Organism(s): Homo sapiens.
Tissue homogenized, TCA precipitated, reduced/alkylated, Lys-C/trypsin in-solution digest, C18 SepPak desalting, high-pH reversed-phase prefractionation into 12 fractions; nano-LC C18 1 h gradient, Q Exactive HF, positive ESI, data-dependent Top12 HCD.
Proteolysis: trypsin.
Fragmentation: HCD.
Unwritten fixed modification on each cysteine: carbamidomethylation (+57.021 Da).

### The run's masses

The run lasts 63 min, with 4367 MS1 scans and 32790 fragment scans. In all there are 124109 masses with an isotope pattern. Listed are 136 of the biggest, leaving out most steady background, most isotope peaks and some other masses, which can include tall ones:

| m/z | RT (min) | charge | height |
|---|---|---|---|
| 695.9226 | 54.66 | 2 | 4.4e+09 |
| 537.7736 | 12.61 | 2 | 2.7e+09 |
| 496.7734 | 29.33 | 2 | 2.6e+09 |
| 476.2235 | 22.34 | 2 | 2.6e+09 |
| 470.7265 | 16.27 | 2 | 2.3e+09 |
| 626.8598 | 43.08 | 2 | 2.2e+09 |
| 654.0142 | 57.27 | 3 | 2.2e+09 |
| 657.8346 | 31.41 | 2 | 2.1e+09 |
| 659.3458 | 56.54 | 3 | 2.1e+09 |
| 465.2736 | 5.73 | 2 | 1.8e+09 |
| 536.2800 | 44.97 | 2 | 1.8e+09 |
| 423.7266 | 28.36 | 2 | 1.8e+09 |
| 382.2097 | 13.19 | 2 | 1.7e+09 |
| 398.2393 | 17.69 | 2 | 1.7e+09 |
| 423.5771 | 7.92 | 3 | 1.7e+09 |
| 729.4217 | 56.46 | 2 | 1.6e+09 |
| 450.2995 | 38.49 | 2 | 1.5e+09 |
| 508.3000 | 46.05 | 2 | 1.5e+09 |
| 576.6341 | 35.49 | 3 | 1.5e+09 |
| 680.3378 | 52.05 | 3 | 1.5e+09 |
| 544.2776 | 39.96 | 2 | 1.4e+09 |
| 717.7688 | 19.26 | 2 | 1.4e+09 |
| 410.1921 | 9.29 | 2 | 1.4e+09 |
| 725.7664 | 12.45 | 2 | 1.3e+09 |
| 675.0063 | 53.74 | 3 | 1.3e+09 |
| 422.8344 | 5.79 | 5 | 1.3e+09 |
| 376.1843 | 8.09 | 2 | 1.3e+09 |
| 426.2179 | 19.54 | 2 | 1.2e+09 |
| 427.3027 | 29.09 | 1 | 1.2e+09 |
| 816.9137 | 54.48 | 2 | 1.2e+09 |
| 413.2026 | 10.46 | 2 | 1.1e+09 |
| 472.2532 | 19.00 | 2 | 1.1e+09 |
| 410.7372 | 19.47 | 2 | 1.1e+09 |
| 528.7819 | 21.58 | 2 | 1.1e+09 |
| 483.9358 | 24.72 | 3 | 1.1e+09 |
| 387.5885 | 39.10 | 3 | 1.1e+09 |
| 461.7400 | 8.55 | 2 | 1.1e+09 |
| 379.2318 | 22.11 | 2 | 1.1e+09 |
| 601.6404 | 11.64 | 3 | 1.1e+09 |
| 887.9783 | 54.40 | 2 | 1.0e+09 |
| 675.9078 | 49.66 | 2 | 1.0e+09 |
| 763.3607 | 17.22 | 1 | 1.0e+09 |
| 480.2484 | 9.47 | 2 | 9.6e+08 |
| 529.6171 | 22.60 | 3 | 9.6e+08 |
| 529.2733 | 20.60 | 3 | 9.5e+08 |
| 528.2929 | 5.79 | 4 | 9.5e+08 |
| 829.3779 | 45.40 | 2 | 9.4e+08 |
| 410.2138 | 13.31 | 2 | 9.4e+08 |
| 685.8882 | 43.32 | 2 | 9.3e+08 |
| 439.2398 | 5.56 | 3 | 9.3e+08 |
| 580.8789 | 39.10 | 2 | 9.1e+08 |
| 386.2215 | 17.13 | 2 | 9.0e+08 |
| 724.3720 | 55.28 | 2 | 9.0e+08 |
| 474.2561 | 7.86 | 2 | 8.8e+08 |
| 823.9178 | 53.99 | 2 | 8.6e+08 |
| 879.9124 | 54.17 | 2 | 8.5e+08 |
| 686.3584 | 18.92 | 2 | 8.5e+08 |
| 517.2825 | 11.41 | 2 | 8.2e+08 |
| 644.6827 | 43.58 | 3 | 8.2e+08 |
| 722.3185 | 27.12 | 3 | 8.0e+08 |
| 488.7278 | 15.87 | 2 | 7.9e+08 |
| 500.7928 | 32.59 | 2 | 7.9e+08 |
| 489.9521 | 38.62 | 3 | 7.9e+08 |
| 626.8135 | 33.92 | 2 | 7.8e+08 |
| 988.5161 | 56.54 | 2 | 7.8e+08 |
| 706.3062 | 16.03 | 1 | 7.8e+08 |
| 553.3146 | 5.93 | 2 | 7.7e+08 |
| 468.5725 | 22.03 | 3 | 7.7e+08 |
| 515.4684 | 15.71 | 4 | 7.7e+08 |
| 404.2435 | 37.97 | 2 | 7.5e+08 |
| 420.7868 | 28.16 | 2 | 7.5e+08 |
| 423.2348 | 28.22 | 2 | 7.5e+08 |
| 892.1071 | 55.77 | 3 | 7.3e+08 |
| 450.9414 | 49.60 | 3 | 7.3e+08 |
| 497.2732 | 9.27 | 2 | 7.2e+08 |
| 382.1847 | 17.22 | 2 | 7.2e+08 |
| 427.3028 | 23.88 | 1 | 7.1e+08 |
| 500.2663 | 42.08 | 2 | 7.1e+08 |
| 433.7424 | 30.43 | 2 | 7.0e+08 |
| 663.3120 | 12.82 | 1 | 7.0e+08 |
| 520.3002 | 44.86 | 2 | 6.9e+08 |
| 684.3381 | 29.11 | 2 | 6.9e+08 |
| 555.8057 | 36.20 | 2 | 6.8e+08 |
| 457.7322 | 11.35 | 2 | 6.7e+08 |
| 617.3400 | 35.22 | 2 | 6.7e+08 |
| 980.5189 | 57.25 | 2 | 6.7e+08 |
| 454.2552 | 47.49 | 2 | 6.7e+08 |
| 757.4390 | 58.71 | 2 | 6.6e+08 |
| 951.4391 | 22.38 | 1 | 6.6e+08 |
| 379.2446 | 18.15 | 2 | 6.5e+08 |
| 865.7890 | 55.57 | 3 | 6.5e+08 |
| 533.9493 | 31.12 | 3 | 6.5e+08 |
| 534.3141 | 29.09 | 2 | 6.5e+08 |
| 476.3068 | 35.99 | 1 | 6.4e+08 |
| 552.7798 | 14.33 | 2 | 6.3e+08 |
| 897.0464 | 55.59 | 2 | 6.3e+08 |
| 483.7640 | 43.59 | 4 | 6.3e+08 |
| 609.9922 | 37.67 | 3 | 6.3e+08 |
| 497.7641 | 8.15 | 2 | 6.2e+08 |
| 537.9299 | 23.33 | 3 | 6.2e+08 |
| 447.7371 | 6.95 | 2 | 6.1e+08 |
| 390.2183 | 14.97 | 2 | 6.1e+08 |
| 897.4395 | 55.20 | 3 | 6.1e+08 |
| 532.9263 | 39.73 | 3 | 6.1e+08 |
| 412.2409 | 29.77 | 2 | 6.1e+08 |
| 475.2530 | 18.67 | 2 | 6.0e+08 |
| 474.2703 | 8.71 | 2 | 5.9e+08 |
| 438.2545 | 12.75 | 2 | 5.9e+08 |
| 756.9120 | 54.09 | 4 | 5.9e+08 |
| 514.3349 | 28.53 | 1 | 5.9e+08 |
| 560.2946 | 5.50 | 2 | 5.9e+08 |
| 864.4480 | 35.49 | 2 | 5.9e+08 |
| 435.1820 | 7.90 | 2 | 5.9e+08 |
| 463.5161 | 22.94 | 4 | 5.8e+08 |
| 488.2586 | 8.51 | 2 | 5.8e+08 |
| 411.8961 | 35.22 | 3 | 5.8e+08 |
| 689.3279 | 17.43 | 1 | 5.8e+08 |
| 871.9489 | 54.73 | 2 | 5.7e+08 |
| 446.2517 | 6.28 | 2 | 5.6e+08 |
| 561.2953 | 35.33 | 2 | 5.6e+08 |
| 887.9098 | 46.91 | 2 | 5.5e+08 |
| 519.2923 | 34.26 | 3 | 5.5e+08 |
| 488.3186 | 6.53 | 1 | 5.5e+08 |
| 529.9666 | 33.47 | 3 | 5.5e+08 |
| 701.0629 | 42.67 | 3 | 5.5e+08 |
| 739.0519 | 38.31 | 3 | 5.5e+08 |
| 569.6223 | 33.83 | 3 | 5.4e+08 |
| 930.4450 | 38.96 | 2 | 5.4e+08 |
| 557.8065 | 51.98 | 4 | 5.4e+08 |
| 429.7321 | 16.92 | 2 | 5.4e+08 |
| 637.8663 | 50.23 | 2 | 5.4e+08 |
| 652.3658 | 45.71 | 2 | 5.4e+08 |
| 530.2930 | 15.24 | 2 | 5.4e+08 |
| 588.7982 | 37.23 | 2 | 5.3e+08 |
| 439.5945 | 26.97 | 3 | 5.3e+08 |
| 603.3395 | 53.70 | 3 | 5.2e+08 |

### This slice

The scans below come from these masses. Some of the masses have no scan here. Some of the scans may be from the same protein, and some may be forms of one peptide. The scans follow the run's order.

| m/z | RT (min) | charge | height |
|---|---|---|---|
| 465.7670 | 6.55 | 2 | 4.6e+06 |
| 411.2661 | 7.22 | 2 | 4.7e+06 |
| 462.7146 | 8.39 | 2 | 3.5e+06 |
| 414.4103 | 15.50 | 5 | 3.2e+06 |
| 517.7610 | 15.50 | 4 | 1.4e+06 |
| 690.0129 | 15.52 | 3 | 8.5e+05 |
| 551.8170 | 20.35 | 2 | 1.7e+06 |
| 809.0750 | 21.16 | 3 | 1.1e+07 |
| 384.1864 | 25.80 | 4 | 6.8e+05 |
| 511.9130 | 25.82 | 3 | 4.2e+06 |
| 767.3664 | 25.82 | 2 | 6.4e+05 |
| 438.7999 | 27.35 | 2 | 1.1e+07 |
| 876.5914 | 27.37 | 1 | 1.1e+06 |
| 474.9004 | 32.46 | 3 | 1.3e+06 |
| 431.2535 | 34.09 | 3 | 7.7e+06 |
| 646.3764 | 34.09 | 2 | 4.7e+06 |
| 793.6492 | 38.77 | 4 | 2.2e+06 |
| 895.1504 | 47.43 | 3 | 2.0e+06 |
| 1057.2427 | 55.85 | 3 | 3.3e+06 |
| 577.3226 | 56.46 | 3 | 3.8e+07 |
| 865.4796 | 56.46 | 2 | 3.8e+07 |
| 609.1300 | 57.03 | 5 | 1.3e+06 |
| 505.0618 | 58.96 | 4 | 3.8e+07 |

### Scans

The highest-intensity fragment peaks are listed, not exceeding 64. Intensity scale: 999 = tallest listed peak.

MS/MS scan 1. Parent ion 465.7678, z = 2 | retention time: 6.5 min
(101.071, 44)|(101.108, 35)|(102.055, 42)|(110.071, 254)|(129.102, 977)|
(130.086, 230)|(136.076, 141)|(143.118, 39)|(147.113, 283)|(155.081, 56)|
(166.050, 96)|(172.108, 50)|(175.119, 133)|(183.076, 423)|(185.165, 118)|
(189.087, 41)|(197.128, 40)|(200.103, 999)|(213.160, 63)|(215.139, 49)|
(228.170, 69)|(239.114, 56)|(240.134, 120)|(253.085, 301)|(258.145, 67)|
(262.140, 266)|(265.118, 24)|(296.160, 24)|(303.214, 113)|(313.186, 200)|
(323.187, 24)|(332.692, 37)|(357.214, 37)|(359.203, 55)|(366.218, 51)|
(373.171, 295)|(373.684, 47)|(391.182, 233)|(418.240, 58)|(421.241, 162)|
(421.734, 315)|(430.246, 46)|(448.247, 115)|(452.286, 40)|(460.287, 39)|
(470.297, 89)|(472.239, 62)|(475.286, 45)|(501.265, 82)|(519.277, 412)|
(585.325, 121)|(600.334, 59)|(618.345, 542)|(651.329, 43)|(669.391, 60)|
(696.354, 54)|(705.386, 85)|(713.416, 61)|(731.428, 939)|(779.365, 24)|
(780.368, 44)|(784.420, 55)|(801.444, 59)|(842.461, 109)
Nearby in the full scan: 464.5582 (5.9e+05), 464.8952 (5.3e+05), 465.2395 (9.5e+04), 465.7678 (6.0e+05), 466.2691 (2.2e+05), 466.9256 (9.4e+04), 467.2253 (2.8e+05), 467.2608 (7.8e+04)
Best match: AQLVKEDK [0.99]
Ions assigned: imm. Q (101.07); imm. K (101.11); imm. E (102.06); y(1)-H2O (129.10); y(1)-NH3 (130.09); y(1) (147.11); a(2) (172.11); b(2)-NH3 (183.08); internal LV-CO (185.17); b(2) (200.10); internal LV (213.16); internal VK (228.17); internal KE-H2O (240.13); internal KE (258.15); y(2) (262.14); b(3)-NH3 (296.16); b(3) (313.19); y(6)-H2O^2 (357.21); y(6)^2 (366.22); y(3)-H2O (373.17); y(3) (391.18); y(7)-H2O^2 (421.24); y(7)-NH3^2 (421.73); y(7)^2 (430.25); internal LVKE (470.30); internal VKED (472.24); y(4)-H2O (501.27); y(4) (519.28); y(5)-H2O (600.33); y(5) (618.35); b(6) (669.39); y(6)-H2O (713.42); y(6) (731.43); b(7) (784.42); y(7)-NH3 (842.46)

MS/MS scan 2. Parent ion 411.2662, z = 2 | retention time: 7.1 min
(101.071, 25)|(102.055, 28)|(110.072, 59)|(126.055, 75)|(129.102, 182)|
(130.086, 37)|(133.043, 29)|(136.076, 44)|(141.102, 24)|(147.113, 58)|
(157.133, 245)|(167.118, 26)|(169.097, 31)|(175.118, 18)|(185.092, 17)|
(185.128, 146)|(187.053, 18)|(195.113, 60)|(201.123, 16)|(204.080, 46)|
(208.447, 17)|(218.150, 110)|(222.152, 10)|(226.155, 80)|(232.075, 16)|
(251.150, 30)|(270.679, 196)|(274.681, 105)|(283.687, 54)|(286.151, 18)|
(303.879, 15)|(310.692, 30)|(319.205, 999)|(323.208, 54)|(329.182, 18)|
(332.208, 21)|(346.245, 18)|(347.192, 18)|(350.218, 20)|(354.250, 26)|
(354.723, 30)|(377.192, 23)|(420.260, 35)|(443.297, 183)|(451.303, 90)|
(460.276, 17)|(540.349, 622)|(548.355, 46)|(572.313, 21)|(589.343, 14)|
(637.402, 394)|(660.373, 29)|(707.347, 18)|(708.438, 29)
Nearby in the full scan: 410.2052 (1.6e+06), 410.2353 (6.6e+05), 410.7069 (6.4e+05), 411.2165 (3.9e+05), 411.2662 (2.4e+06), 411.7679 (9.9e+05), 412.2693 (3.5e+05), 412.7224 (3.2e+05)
Best match: LAPPPKKA [0.99]
Ions assigned: internal AP-CO (141.10); a(2) (157.13); b(2)-H2O (167.12); internal AP (169.10); b(2) (185.13); internal PP (195.11); y(2)-NH3 (201.12); y(2) (218.15); y(4)^2 (222.15); internal PK (226.16); y(5)^2 (270.68); y(6)-NH3^2 (310.69); y(6)^2 (319.21); internal PPK (323.21); y(3) (346.25); internal PKK (354.25); y(7)^2 (354.72); internal PPPK (420.26); y(4) (443.30); internal PPKK (451.30); y(5) (540.35); internal PPPKK (548.36); y(6) (637.40); y(7) (708.44)

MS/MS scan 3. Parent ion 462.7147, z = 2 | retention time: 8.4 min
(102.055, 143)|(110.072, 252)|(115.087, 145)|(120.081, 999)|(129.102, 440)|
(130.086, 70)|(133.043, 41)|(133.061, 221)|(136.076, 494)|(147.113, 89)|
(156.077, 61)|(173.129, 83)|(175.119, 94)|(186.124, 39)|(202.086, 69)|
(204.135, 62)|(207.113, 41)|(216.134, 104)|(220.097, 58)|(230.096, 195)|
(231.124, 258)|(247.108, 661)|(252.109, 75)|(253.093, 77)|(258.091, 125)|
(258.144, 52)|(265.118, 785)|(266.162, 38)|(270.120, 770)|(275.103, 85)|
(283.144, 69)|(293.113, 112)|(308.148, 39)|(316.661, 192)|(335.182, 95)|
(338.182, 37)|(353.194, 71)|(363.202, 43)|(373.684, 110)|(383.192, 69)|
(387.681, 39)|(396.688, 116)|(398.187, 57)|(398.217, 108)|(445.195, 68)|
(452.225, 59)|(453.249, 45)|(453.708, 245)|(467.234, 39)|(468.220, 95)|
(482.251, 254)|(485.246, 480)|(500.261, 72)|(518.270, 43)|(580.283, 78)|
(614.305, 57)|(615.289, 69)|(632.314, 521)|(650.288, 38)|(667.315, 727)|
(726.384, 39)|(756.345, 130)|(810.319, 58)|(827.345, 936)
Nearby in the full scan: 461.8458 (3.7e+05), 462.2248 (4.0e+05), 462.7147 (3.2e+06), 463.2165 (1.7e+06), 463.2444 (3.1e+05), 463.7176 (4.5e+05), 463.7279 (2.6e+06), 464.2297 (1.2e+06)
Best match: EYFSKHN [0.99]
Ions assigned: a(1) (102.06); imm. H (110.07); imm. F (120.08); y(1) (133.06); imm. Y (136.08); internal SK (216.13); y(2)-H2O (252.11); y(2)-NH3 (253.09); a(2) (265.12); internal KH (266.16); y(2) (270.12); b(2)-H2O (275.10); b(2) (293.11); y(5)-NH3^2 (308.15); y(5)^2 (316.66); internal SKH-H2O (335.18); internal SKH (353.19); internal FSK (363.20); b(6)-H2O^2 (387.68); b(6)^2 (396.69); y(3) (398.22); precursor-H2O^2 (453.71); y(4)-H2O (467.23); y(4)-NH3 (468.22); y(4) (485.25); internal FSKH (500.26); y(5)-H2O (614.31); y(5)-NH3 (615.29); y(5) (632.31)

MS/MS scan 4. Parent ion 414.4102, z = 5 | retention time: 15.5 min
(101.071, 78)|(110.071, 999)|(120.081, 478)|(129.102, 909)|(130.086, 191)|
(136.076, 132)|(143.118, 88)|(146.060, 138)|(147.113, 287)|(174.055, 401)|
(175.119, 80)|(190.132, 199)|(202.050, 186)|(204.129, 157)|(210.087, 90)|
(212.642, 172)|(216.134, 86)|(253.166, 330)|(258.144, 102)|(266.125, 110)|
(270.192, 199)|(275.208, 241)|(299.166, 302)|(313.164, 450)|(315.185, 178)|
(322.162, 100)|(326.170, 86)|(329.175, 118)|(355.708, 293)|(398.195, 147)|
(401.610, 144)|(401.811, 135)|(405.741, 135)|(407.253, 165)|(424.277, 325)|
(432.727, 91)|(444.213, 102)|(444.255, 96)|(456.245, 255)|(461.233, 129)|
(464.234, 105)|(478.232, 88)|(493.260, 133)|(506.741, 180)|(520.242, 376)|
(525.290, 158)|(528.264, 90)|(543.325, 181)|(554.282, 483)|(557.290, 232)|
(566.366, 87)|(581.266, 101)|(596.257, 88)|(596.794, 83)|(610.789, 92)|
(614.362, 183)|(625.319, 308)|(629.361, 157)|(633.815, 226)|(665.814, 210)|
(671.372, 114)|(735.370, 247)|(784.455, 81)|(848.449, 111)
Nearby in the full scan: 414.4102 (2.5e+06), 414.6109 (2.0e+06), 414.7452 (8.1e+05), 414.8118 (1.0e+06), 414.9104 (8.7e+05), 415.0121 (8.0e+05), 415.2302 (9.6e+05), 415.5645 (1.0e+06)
Best match: IRHW(+31.99)IGCGAHLSKPM(+15.99)EK [0.85]
Ions assigned: imm. H (110.07); y(1)-H2O (129.10); y(1)-NH3 (130.09); y(1) (147.11); b(3)^2 (204.13); b(2)-NH3 (253.17); y(2)-H2O (258.14); internal GAH (266.13); b(2) (270.19); b(4)^2 (313.16); y(8)^3 (329.18); precursor-CH4SO^5 (401.61); precursor-CH4SO^5 13C (401.81); b(3) (407.25); y(12)^3 (444.21); y(4)-CH4SO (456.25); b(7)^2 (478.23); y(8)^2 (493.26); b(8)^2 (506.74); y(4) (520.24); y(10)-CH4SO^2 (525.29); y(10)^2 (557.29); b(10)^2 (610.79); b(4) (625.32); y(12)-CH4SO^2 (633.82); y(12)^2 (665.81); y(6)-CH4SO (671.37); y(6) (735.37); y(7)-CH4SO (784.46); y(7) (848.45)

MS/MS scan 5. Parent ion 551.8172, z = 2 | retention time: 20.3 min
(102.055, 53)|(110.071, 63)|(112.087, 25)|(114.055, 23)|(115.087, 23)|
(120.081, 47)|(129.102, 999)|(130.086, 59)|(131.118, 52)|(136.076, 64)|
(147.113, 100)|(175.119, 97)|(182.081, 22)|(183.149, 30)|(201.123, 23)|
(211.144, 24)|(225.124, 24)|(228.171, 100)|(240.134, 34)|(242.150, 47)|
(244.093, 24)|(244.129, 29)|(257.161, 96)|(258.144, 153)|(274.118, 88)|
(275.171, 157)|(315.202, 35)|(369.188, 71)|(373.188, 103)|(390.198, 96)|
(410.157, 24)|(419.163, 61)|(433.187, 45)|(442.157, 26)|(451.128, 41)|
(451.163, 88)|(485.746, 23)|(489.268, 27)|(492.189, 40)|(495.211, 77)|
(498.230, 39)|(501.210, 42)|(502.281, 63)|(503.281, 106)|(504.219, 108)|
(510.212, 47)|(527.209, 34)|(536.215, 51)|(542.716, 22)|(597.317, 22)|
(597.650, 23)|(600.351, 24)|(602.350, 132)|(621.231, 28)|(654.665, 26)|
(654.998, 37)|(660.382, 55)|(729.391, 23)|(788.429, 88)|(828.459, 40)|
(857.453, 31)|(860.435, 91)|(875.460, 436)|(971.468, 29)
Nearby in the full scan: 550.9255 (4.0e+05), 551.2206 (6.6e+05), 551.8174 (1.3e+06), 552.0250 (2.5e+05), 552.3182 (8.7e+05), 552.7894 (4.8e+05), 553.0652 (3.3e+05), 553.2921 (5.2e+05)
Best match: VKSWVIDQK [0.99]
Ions assigned: y(1)-H2O (129.10); y(1)-NH3 (130.09); y(1) (147.11); b(2)-NH3 (211.14); b(2) (228.17); y(2)-H2O (257.16); y(2)-NH3 (258.14); y(2) (275.17); b(3) (315.20); internal SWV (373.19); y(3) (390.20); y(8)^2 (502.28); y(4) (503.28); b(5) (600.35); y(5) (602.35); y(6) (788.43); b(7) (828.46); y(7)-H2O (857.45); y(7) (875.46)

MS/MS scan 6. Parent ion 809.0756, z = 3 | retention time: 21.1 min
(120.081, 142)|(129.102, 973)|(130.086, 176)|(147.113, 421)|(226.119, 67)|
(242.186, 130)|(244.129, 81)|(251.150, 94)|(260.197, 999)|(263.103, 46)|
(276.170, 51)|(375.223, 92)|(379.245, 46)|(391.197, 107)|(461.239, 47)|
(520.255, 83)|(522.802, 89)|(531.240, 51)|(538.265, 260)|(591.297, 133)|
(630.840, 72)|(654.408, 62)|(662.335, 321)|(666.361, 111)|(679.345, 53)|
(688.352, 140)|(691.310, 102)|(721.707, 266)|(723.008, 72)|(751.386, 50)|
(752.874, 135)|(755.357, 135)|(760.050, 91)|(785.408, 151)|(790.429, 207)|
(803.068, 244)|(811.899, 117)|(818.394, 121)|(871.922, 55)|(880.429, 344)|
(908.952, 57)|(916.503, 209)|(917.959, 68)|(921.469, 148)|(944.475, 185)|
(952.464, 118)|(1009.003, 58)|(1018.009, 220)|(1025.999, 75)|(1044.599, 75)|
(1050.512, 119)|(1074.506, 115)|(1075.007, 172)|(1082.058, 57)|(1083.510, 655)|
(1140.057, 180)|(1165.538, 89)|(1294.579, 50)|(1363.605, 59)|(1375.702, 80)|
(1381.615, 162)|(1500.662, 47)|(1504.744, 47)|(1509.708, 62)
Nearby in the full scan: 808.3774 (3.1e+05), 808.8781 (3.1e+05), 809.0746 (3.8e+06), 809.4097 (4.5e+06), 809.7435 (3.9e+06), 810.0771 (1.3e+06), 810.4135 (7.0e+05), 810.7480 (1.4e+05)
Best match: no confident match

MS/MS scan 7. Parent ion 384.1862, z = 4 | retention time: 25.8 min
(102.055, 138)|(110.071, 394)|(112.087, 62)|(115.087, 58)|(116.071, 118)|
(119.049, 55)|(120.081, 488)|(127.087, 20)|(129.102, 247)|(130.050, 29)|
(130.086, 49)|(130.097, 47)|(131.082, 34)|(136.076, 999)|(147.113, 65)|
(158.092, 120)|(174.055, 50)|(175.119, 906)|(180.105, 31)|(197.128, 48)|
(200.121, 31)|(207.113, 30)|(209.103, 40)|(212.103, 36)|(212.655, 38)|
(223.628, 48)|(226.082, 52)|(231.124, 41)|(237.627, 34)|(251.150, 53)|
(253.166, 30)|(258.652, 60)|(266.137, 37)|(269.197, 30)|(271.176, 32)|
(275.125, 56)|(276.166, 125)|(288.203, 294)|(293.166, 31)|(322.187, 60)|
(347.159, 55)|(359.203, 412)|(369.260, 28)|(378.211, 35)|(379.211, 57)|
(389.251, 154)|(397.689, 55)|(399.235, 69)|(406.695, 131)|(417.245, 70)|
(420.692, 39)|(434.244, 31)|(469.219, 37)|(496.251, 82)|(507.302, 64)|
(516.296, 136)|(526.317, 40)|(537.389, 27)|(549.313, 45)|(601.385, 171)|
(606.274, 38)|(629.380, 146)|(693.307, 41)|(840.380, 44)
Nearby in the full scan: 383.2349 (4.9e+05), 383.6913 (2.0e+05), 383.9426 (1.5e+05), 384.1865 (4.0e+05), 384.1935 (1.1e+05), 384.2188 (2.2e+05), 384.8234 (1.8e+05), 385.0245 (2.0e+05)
Best match: IW(+31.99)HHSFYNELR [0.85]
Ions assigned: imm. E (102.06); imm. H (110.07); imm. R-NH3 (112.09); imm. F (120.08); imm. Y (136.08); y(1)-NH3 (158.09); y(1) (175.12); y(3)-H2O^2 (200.12); y(2)-NH3 (271.18); internal HH (275.13); y(2) (288.20); b(5)^2 (347.16); y(3)-H2O (399.24); y(3) (417.25); b(6)^2 (420.69); b(3) (469.22); b(4) (606.27); b(5) (693.31); b(6) (840.38)

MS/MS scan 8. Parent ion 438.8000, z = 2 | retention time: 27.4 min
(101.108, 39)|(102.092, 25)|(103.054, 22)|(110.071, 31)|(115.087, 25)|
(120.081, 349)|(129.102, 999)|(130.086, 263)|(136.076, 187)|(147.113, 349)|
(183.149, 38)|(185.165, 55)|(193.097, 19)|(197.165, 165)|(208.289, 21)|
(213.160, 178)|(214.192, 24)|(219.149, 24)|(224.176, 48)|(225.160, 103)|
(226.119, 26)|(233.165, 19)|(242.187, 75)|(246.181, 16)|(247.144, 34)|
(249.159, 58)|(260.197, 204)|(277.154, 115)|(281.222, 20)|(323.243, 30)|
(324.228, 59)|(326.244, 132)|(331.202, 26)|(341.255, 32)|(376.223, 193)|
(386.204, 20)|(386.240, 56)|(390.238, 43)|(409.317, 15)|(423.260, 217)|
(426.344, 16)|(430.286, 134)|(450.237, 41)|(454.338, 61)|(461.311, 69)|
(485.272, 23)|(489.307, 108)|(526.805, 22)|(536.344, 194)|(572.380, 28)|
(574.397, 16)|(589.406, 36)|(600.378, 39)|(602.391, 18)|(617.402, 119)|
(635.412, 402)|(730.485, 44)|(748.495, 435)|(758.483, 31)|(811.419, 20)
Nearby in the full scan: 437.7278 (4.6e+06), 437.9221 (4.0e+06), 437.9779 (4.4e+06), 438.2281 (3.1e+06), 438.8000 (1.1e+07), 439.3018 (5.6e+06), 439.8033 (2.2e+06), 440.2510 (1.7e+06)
Best match: KLVLYLK [0.99]
Ions assigned: a(1) (101.11); y(1)-H2O (129.10); y(1)-NH3 (130.09); imm. Y (136.08); y(1) (147.11); internal LV-CO (185.17); internal LV (213.16); a(2) (214.19); b(2)-H2O (224.18); b(2)-NH3 (225.16); b(2) (242.19); internal LY-CO (249.16); y(2) (260.20); internal LY (277.15); b(3)-H2O (323.24); b(3)-NH3 (324.23); internal LVL (326.24); b(3) (341.26); internal VLY (376.22); internal LYL (390.24); y(3) (423.26); a(4) (426.34); precursor-NH3^2 (430.29); b(4) (454.34); internal LVLY (489.31); y(4) (536.34); a(5) (589.41); b(5)-NH3 (600.38); b(5) (617.40); y(5) (635.41); b(6) (730.49); y(6) (748.50)

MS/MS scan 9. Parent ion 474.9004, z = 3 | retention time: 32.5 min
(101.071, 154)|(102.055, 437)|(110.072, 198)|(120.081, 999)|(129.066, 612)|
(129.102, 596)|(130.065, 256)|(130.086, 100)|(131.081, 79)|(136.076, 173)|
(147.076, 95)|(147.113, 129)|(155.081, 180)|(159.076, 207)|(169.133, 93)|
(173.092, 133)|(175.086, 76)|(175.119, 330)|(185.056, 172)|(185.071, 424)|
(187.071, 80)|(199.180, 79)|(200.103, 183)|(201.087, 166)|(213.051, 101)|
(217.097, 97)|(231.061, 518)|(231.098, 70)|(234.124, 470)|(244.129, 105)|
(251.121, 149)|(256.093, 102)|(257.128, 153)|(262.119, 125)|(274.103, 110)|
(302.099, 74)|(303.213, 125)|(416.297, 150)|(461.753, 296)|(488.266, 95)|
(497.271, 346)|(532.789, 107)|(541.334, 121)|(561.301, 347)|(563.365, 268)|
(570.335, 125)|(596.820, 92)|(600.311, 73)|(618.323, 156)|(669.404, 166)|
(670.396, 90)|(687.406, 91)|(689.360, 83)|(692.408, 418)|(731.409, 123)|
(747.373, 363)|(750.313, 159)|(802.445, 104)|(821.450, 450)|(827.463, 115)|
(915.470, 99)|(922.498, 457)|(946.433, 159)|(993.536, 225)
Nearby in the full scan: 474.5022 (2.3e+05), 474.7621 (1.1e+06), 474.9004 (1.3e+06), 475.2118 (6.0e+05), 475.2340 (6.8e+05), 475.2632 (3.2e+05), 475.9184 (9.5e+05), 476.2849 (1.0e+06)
Best match: no peptide assigned

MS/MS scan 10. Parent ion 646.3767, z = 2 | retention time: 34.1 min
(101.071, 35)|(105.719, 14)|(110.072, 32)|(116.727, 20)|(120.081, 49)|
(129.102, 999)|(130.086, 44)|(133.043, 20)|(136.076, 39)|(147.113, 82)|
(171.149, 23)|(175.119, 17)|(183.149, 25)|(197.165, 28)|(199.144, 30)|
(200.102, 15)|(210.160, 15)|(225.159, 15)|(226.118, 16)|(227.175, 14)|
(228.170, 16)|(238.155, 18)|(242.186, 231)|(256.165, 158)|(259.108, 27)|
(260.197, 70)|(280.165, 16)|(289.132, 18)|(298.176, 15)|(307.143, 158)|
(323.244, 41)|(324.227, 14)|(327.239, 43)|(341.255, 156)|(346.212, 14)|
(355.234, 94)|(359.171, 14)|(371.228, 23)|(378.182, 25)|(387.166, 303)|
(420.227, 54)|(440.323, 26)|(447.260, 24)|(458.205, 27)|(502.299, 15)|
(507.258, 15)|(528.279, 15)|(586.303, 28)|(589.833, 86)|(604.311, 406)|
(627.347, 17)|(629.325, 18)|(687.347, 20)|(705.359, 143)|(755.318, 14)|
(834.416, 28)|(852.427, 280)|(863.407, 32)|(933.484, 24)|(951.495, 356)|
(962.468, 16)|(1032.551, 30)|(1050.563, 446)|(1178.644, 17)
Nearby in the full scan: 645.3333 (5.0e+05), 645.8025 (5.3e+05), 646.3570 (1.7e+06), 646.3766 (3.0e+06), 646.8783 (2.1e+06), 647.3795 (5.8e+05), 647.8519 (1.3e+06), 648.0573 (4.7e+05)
Best match: IKVVFTPSICK [0.99]
Ions assigned: imm. F (120.08); y(1)-H2O (129.10); y(1)-NH3 (130.09); imm. C(cam) (133.04); y(1) (147.11); internal VV-CO (171.15); internal VV (199.14); b(2)-NH3 (225.16); internal KV (228.17); b(2) (242.19); internal PSI-H2O (280.17); y(2)-H2O (289.13); internal PSI (298.18); y(2) (307.14); b(3)-H2O (323.24); b(3)-NH3 (324.23); internal KVV (327.24); b(3) (341.26); internal VVF (346.21); y(3) (420.23); b(4) (440.32); internal VVFT (447.26); internal PSIC (458.21); y(4) (507.26); y(5)-H2O (586.30); y(10)^2 (589.83); y(5) (604.31); y(6)-H2O (687.35); y(6) (705.36); y(7)-H2O (834.42); y(7) (852.43); y(8)-H2O (933.48); y(8) (951.50); y(9)-H2O (1032.55); y(9) (1050.56)

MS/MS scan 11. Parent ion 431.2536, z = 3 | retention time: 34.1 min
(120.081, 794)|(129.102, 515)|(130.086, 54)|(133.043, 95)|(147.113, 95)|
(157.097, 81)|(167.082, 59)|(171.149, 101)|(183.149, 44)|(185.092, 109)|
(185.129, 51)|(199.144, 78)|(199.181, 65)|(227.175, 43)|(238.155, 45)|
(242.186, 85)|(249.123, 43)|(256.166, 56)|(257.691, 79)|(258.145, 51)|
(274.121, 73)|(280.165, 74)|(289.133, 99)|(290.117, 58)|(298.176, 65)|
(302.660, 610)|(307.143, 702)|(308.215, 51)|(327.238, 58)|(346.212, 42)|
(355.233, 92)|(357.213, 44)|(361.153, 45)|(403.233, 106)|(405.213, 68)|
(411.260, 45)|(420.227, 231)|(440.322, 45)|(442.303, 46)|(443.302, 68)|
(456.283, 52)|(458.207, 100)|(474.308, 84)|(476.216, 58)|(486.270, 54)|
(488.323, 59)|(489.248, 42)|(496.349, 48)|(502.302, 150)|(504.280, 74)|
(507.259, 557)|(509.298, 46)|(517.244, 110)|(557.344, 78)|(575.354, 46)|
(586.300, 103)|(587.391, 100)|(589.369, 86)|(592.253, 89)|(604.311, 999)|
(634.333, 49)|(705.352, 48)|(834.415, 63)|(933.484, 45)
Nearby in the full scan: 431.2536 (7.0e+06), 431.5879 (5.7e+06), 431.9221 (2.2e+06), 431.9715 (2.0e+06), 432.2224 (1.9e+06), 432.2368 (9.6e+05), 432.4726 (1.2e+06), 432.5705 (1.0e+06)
Same neutral mass as scan 10, at another charge and at about the same time. Recurring here: that scan's b(2), b(4), y(1), y(2), y(3), y(4), y(5) and y(6).
Best match: IKVVFTPSICK [0.99]
Ions assigned: imm. F (120.08); y(1)-H2O (129.10); y(1)-NH3 (130.09); imm. C(cam) (133.04); y(1) (147.11); internal PS-CO (157.10); internal PS-H2O (167.08); internal VV-CO (171.15); internal PS (185.09); internal VV (199.14); b(2) (242.19); internal FT (249.12); internal IC (274.12); internal PSI-H2O (280.17); y(2)-H2O (289.13); y(2)-NH3 (290.12); internal PSI (298.18); y(5)^2 (302.66); y(2) (307.14); internal KVV (327.24); internal VVF (346.21); internal SIC (361.15); y(3) (420.23); b(4) (440.32); internal PSIC (458.21); internal KVVF (474.31); y(4)-H2O (489.25); y(4) (507.26); y(5)-H2O (586.30); b(5) (587.39); y(5) (604.31); y(6) (705.35); y(7)-H2O (834.42); y(8)-H2O (933.48)

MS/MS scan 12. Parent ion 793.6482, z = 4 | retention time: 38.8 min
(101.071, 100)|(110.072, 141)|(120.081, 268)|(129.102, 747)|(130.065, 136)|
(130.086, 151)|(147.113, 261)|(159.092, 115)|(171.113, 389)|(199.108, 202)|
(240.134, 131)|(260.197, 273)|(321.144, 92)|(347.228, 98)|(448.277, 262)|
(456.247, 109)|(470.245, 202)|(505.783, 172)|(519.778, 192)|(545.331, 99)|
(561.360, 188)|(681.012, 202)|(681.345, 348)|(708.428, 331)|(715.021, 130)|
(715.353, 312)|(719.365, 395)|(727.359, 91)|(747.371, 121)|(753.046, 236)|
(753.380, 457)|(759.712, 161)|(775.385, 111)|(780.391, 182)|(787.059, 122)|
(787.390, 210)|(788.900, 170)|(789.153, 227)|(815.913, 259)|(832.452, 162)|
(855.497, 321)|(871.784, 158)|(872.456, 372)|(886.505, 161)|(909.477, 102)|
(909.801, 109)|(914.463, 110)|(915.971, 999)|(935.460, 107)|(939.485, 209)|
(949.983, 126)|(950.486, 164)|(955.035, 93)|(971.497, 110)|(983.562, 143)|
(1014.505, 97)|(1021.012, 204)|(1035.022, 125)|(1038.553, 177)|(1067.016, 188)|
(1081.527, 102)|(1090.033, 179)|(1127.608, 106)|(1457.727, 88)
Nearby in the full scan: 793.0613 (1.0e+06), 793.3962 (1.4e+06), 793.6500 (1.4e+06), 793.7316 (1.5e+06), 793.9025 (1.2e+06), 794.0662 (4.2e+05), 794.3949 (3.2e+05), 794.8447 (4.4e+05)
Best match: LKHYGPGWVSM(+15.99)ANAGKDTNGSQFFITTVK via the M+1 peak [0.90]
Ions assigned: imm. Q (101.07); imm. H (110.07); imm. F (120.08); y(1)-H2O (129.10); y(1)-NH3 (130.09); y(1) (147.11); imm. W (159.09); y(3) (347.23); y(4) (448.28); b(8)^2 (470.25); b(9)^2 (519.78); y(5) (561.36); y(6) (708.43); precursor-H2O^4 (788.90); precursor-H2O^4 13C (789.15); y(7) (855.50); y(17)^2 (914.46); b(8) (939.49); y(18)^2 (949.98); y(18)^2 13C (950.49); y(8) (983.56); y(19)-H2O^2 (1014.51); y(20)-CH4SO^2 (1035.02); b(9) (1038.55); y(20)^2 (1067.02); y(10) (1127.61)

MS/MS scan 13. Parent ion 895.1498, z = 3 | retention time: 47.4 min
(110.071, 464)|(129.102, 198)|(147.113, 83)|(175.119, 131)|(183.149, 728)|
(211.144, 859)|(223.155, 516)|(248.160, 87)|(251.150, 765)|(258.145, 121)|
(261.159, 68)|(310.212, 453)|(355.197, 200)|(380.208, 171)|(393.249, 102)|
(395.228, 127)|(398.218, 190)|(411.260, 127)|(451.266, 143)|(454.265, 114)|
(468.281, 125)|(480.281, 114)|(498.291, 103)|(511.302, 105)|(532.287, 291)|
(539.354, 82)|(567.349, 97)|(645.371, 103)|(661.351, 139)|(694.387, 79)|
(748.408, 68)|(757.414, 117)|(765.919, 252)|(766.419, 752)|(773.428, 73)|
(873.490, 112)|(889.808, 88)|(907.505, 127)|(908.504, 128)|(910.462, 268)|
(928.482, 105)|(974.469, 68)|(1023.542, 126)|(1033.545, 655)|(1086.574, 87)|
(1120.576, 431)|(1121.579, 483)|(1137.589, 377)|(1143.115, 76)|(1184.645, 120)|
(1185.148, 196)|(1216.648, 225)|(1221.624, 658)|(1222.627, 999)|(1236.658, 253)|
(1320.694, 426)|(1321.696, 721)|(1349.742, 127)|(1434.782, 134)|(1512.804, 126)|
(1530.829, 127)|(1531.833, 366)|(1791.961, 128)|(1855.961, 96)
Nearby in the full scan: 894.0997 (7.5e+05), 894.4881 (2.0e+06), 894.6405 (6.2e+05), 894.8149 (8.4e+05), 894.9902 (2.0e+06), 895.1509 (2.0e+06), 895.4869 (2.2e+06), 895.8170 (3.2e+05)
Best match: HLFLTSKPM(+15.99)VYLVNLSEKDYIR via the M+1 peak [0.98]
Ions assigned: imm. H (110.07); y(1) (175.12); a(2) (223.16); b(2) (251.15); b(3)-H2O (380.21); b(3) (398.22); y(3) (451.27); b(4) (511.30); y(5) (694.39); b(13)^2 (773.43); b(8)-NH3 (907.51); b(8)-NH3 13C (908.50); y(7) (910.46); y(15)^2 (928.48); y(8) (1023.54); y(18)^2 (1086.57); y(9) (1137.59); y(19)^2 (1143.12); y(20)-CH4SO^2 (1184.65); y(20)-CH4SO^2 13C (1185.15); y(20)^2 (1216.65); y(10) (1236.66); y(11) (1349.74); y(12) (1512.80); y(15)-CH4SO (1791.96); y(15) (1855.96)

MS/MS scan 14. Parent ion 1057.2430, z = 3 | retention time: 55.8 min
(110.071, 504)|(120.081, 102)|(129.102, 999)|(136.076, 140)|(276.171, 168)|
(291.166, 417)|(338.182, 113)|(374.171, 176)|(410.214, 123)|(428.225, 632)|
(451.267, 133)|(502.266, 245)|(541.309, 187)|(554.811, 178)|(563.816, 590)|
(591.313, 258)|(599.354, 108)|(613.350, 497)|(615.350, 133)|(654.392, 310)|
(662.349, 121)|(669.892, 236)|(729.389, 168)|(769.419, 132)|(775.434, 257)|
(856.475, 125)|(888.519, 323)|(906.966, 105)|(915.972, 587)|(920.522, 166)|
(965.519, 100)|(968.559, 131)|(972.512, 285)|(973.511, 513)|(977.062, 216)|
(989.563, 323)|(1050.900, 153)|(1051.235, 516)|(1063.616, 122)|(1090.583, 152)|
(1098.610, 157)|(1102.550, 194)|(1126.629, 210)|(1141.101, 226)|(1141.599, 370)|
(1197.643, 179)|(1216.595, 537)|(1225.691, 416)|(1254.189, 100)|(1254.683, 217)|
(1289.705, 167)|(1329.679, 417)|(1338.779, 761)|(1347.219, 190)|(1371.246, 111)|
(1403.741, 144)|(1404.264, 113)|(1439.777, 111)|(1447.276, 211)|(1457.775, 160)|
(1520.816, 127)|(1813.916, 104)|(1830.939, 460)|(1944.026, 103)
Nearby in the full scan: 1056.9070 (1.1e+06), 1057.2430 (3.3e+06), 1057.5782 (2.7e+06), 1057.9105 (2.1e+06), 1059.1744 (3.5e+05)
Best match: KFSLDALITHVLPFEKINEGFDLLHSGK via the M+1 peak [0.99]
Ions assigned: imm. H (110.07); imm. F (120.08); y(1)-H2O (129.10); b(2) (276.17); y(3) (291.17); internal THV (338.18); internal PFE (374.17); y(4)-H2O (410.21); y(4) (428.23); internal ITHV (451.27); internal PFEK (502.27); y(5) (541.31); b(10)-H2O^2 (554.81); b(10)^2 (563.82); b(5) (591.31); b(11)^2 (613.35); internal PFEKI (615.35); y(6) (654.39); b(6) (662.35); b(12)^2 (669.89); y(13)^2 (729.39); y(7) (769.42); b(7) (775.43); b(15)^2 (856.48); b(8) (888.52); y(16)-H2O^2 (906.97); y(16)^2 (915.97); b(16)^2 (920.52); b(17)-NH3^2 (968.56); y(17)^2 (972.51); y(9) (973.51); b(17)^2 (977.06); b(9) (989.56); precursor-H2O^3 (1050.90); precursor-NH3^3 (1051.24); y(19)^2 (1090.58); b(19)^2 (1098.61); y(10) (1102.55); b(10) (1126.63); y(20)^2 (1141.10); y(20)^2 13C (1141.60); y(21)^2 (1197.64); y(11) (1216.60); b(11) (1225.69); y(22)^2 (1254.19); y(22)^2 13C (1254.68); y(23)^2 (1289.71); y(12) (1329.68); b(12) (1338.78); y(24)^2 (1347.22); b(24)^2 (1371.25); b(25)^2 (1439.78); y(26)^2 (1447.28); y(13) (1457.78); y(27)^2 (1520.82); y(16)-NH3 (1813.92); y(16) (1830.94); y(17) (1944.03)

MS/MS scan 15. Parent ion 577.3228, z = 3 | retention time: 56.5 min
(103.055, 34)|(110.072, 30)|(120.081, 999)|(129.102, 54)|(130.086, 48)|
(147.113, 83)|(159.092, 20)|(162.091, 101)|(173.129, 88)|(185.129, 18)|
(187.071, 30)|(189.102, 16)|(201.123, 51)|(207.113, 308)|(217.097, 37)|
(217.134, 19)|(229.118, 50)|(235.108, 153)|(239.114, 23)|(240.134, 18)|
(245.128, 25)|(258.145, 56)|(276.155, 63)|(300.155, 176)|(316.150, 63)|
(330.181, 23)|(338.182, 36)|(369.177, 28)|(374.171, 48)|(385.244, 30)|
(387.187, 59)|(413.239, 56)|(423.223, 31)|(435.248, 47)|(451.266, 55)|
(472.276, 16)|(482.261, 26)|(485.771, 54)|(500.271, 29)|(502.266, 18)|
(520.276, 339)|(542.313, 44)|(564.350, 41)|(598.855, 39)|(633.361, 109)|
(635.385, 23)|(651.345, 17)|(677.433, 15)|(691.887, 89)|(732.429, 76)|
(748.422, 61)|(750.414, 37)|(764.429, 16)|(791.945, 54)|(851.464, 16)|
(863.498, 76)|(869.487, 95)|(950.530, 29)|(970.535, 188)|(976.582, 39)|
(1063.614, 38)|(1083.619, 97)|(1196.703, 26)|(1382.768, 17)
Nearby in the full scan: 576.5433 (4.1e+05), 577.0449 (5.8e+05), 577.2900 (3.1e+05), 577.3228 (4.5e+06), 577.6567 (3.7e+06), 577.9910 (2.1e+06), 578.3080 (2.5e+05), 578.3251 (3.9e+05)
Best match: FSLDALITHVLPFEK [0.99]
Ions assigned: imm. H (110.07); imm. F (120.08); y(1)-H2O (129.10); y(1)-NH3 (130.09); y(1) (147.11); internal SL-CO (173.13); internal AL (185.13); internal DA (187.07); internal SL (201.12); a(2) (207.11); b(2)-H2O (217.10); internal PF-CO (217.13); internal LD (229.12); b(2) (235.11); internal TH (239.11); internal PF (245.13); y(2)-H2O (258.15); y(2) (276.16); internal LDA (300.16); internal SLD (316.15); b(3)-H2O (330.18); internal THV (338.18); internal PFE (374.17); internal SLDA (387.19); internal LDAL (413.24); y(3) (423.22); y(7)^2 (435.25); internal ITHV (451.27); y(8)^2 (485.77); y(4)-H2O (502.27); y(4) (520.28); y(9)^2 (542.31); y(10)^2 (598.86); y(5) (633.36); y(12)^2 (691.89); y(6) (732.43); y(13)^2 (748.42); y(14)^2 (791.95); y(7) (869.49); y(8) (970.54); y(9) (1083.62); y(10) (1196.70); y(12) (1382.77)

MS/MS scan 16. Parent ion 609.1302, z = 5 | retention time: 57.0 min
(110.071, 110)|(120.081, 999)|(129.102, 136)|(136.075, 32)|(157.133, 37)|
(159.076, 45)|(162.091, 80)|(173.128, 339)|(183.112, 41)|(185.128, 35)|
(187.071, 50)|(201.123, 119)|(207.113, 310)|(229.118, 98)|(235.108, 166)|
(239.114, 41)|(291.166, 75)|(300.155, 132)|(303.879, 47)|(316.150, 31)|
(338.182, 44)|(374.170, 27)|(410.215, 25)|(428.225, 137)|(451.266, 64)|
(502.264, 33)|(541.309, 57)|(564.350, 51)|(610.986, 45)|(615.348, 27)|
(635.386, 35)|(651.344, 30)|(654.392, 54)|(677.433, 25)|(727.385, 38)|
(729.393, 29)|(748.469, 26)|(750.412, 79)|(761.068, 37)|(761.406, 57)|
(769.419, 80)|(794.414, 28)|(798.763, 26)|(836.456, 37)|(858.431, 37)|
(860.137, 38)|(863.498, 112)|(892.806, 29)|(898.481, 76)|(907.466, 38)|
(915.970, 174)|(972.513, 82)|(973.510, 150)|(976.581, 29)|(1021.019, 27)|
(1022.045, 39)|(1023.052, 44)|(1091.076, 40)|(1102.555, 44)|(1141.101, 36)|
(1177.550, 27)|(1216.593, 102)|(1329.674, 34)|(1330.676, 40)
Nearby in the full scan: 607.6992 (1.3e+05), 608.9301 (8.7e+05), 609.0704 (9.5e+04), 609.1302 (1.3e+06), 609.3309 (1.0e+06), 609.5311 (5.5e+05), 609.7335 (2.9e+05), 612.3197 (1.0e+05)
Best match: FSLDALITHVLPFEKINEGFDLLHSGK via the M+1 peak [0.99]
Ions assigned: imm. H (110.07); imm. F (120.08); y(1)-H2O (129.10); internal AL-CO (157.13); internal DA-CO (159.08); internal SL-CO (173.13); internal SL-H2O (183.11); internal AL (185.13); internal DA (187.07); internal SL (201.12); a(2) (207.11); internal LD (229.12); b(2) (235.11); internal TH (239.11); y(3) (291.17); internal LDA (300.16); internal SLD (316.15); internal THV (338.18); internal PFE (374.17); y(4)-H2O (410.22); y(4) (428.23); internal ITHV (451.27); internal PFEK (502.26); y(5) (541.31); y(16)^3 (610.99); internal PFEKI (615.35); y(6) (654.39); y(19)^3 (727.39); y(13)^2 (729.39); y(20)^3 (761.07); y(20)^3 13C (761.41); y(7) (769.42); y(21)^3 (798.76); y(22)^3 (836.46); y(15)-H2O^2 (858.43); y(23)^3 (860.14); y(24)^3 (898.48); y(16)-NH3^2 (907.47); y(16)^2 (915.97); y(17)^2 (972.51); y(9) (973.51); y(18)^2 (1022.05); y(10) (1102.56); y(20)^2 (1141.10); y(11) (1216.59); y(12) (1329.67); y(12) 13C (1330.68)

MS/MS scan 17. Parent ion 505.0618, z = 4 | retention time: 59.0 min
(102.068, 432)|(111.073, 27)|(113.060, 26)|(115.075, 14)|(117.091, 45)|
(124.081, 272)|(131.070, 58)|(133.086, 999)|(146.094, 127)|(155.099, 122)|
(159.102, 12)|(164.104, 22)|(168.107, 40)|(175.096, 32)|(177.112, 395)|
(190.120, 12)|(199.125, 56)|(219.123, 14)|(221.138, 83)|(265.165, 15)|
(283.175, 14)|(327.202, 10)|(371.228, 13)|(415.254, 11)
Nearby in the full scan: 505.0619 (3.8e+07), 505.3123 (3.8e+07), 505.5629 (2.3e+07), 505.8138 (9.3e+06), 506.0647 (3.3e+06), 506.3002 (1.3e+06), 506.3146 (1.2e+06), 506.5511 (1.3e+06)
Best match: no reliable match

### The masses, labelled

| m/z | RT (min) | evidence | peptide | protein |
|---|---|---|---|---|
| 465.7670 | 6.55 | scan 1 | AQLVKEDK | MCAM |
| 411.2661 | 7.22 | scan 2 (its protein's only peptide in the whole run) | LAPPPKKA | PEA15 (rests on one peptide) |
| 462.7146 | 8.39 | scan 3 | EYFSKHN | PRDX2 |
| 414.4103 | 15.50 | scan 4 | IRHW(+31.99)IGCGAHLSKPM(+15.99)EK | MRPS16 |
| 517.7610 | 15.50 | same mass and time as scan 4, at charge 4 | IRHW(+31.99)IGCGAHLSKPM(+15.99)EK | MRPS16 |
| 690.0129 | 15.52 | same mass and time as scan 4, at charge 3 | IRHW(+31.99)IGCGAHLSKPM(+15.99)EK | MRPS16 |
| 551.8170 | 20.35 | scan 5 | VKSWVIDQK | OLA1 |
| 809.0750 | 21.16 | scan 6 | unlabelled | - |
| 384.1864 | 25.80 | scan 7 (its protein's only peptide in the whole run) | IW(+31.99)HHSFYNELR | ACTA2 (or a close relative) (rests on one peptide) |
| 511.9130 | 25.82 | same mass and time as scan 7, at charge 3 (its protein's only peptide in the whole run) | IW(+31.99)HHSFYNELR | ACTA2 (or a close relative) (rests on one peptide) |
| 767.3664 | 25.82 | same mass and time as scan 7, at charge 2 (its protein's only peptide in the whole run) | IW(+31.99)HHSFYNELR | ACTA2 (or a close relative) (rests on one peptide) |
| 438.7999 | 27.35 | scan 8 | KLVLYLK | SFRP1 |
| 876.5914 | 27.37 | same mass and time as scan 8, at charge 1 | KLVLYLK | SFRP1 |
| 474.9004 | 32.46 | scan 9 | unlabelled | - |
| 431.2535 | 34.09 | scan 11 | IKVVFTPSICK | LTBP1 |
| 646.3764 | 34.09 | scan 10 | IKVVFTPSICK | LTBP1 |
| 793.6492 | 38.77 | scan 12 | LKHYGPGWVSM(+15.99)ANAGKDTNGSQFFITTVK via the M+1 peak | PPIB |
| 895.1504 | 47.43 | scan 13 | HLFLTSKPM(+15.99)VYLVNLSEKDYIR via the M+1 peak | OLA1 |
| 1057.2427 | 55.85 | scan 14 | KFSLDALITHVLPFEKINEGFDLLHSGK via the M+1 peak | ADH1B (or a close relative) |
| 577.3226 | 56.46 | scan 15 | FSLDALITHVLPFEK | ADH1B (or a close relative) |
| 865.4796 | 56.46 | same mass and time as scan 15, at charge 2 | FSLDALITHVLPFEK | ADH1B (or a close relative) |
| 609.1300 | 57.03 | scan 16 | FSLDALITHVLPFEKINEGFDLLHSGK via the M+1 peak | ADH1B (or a close relative) |
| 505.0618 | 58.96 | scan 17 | unlabelled | - |

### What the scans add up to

- Scans 5 and 13: 2 peptides of Obg-like ATPase 1 (OLA1, Q9NTK5). These scans cover residues 189-197 and 217-238 of its 396 residues.
- Scans 14, 15 and 16: 3 peptides of All-trans-retinol dehydrogenase [NAD(+)] ADH1B (ADH1B, P00325). These scans cover residues 340-367 of its 375 residues. Each could also come from a close relative.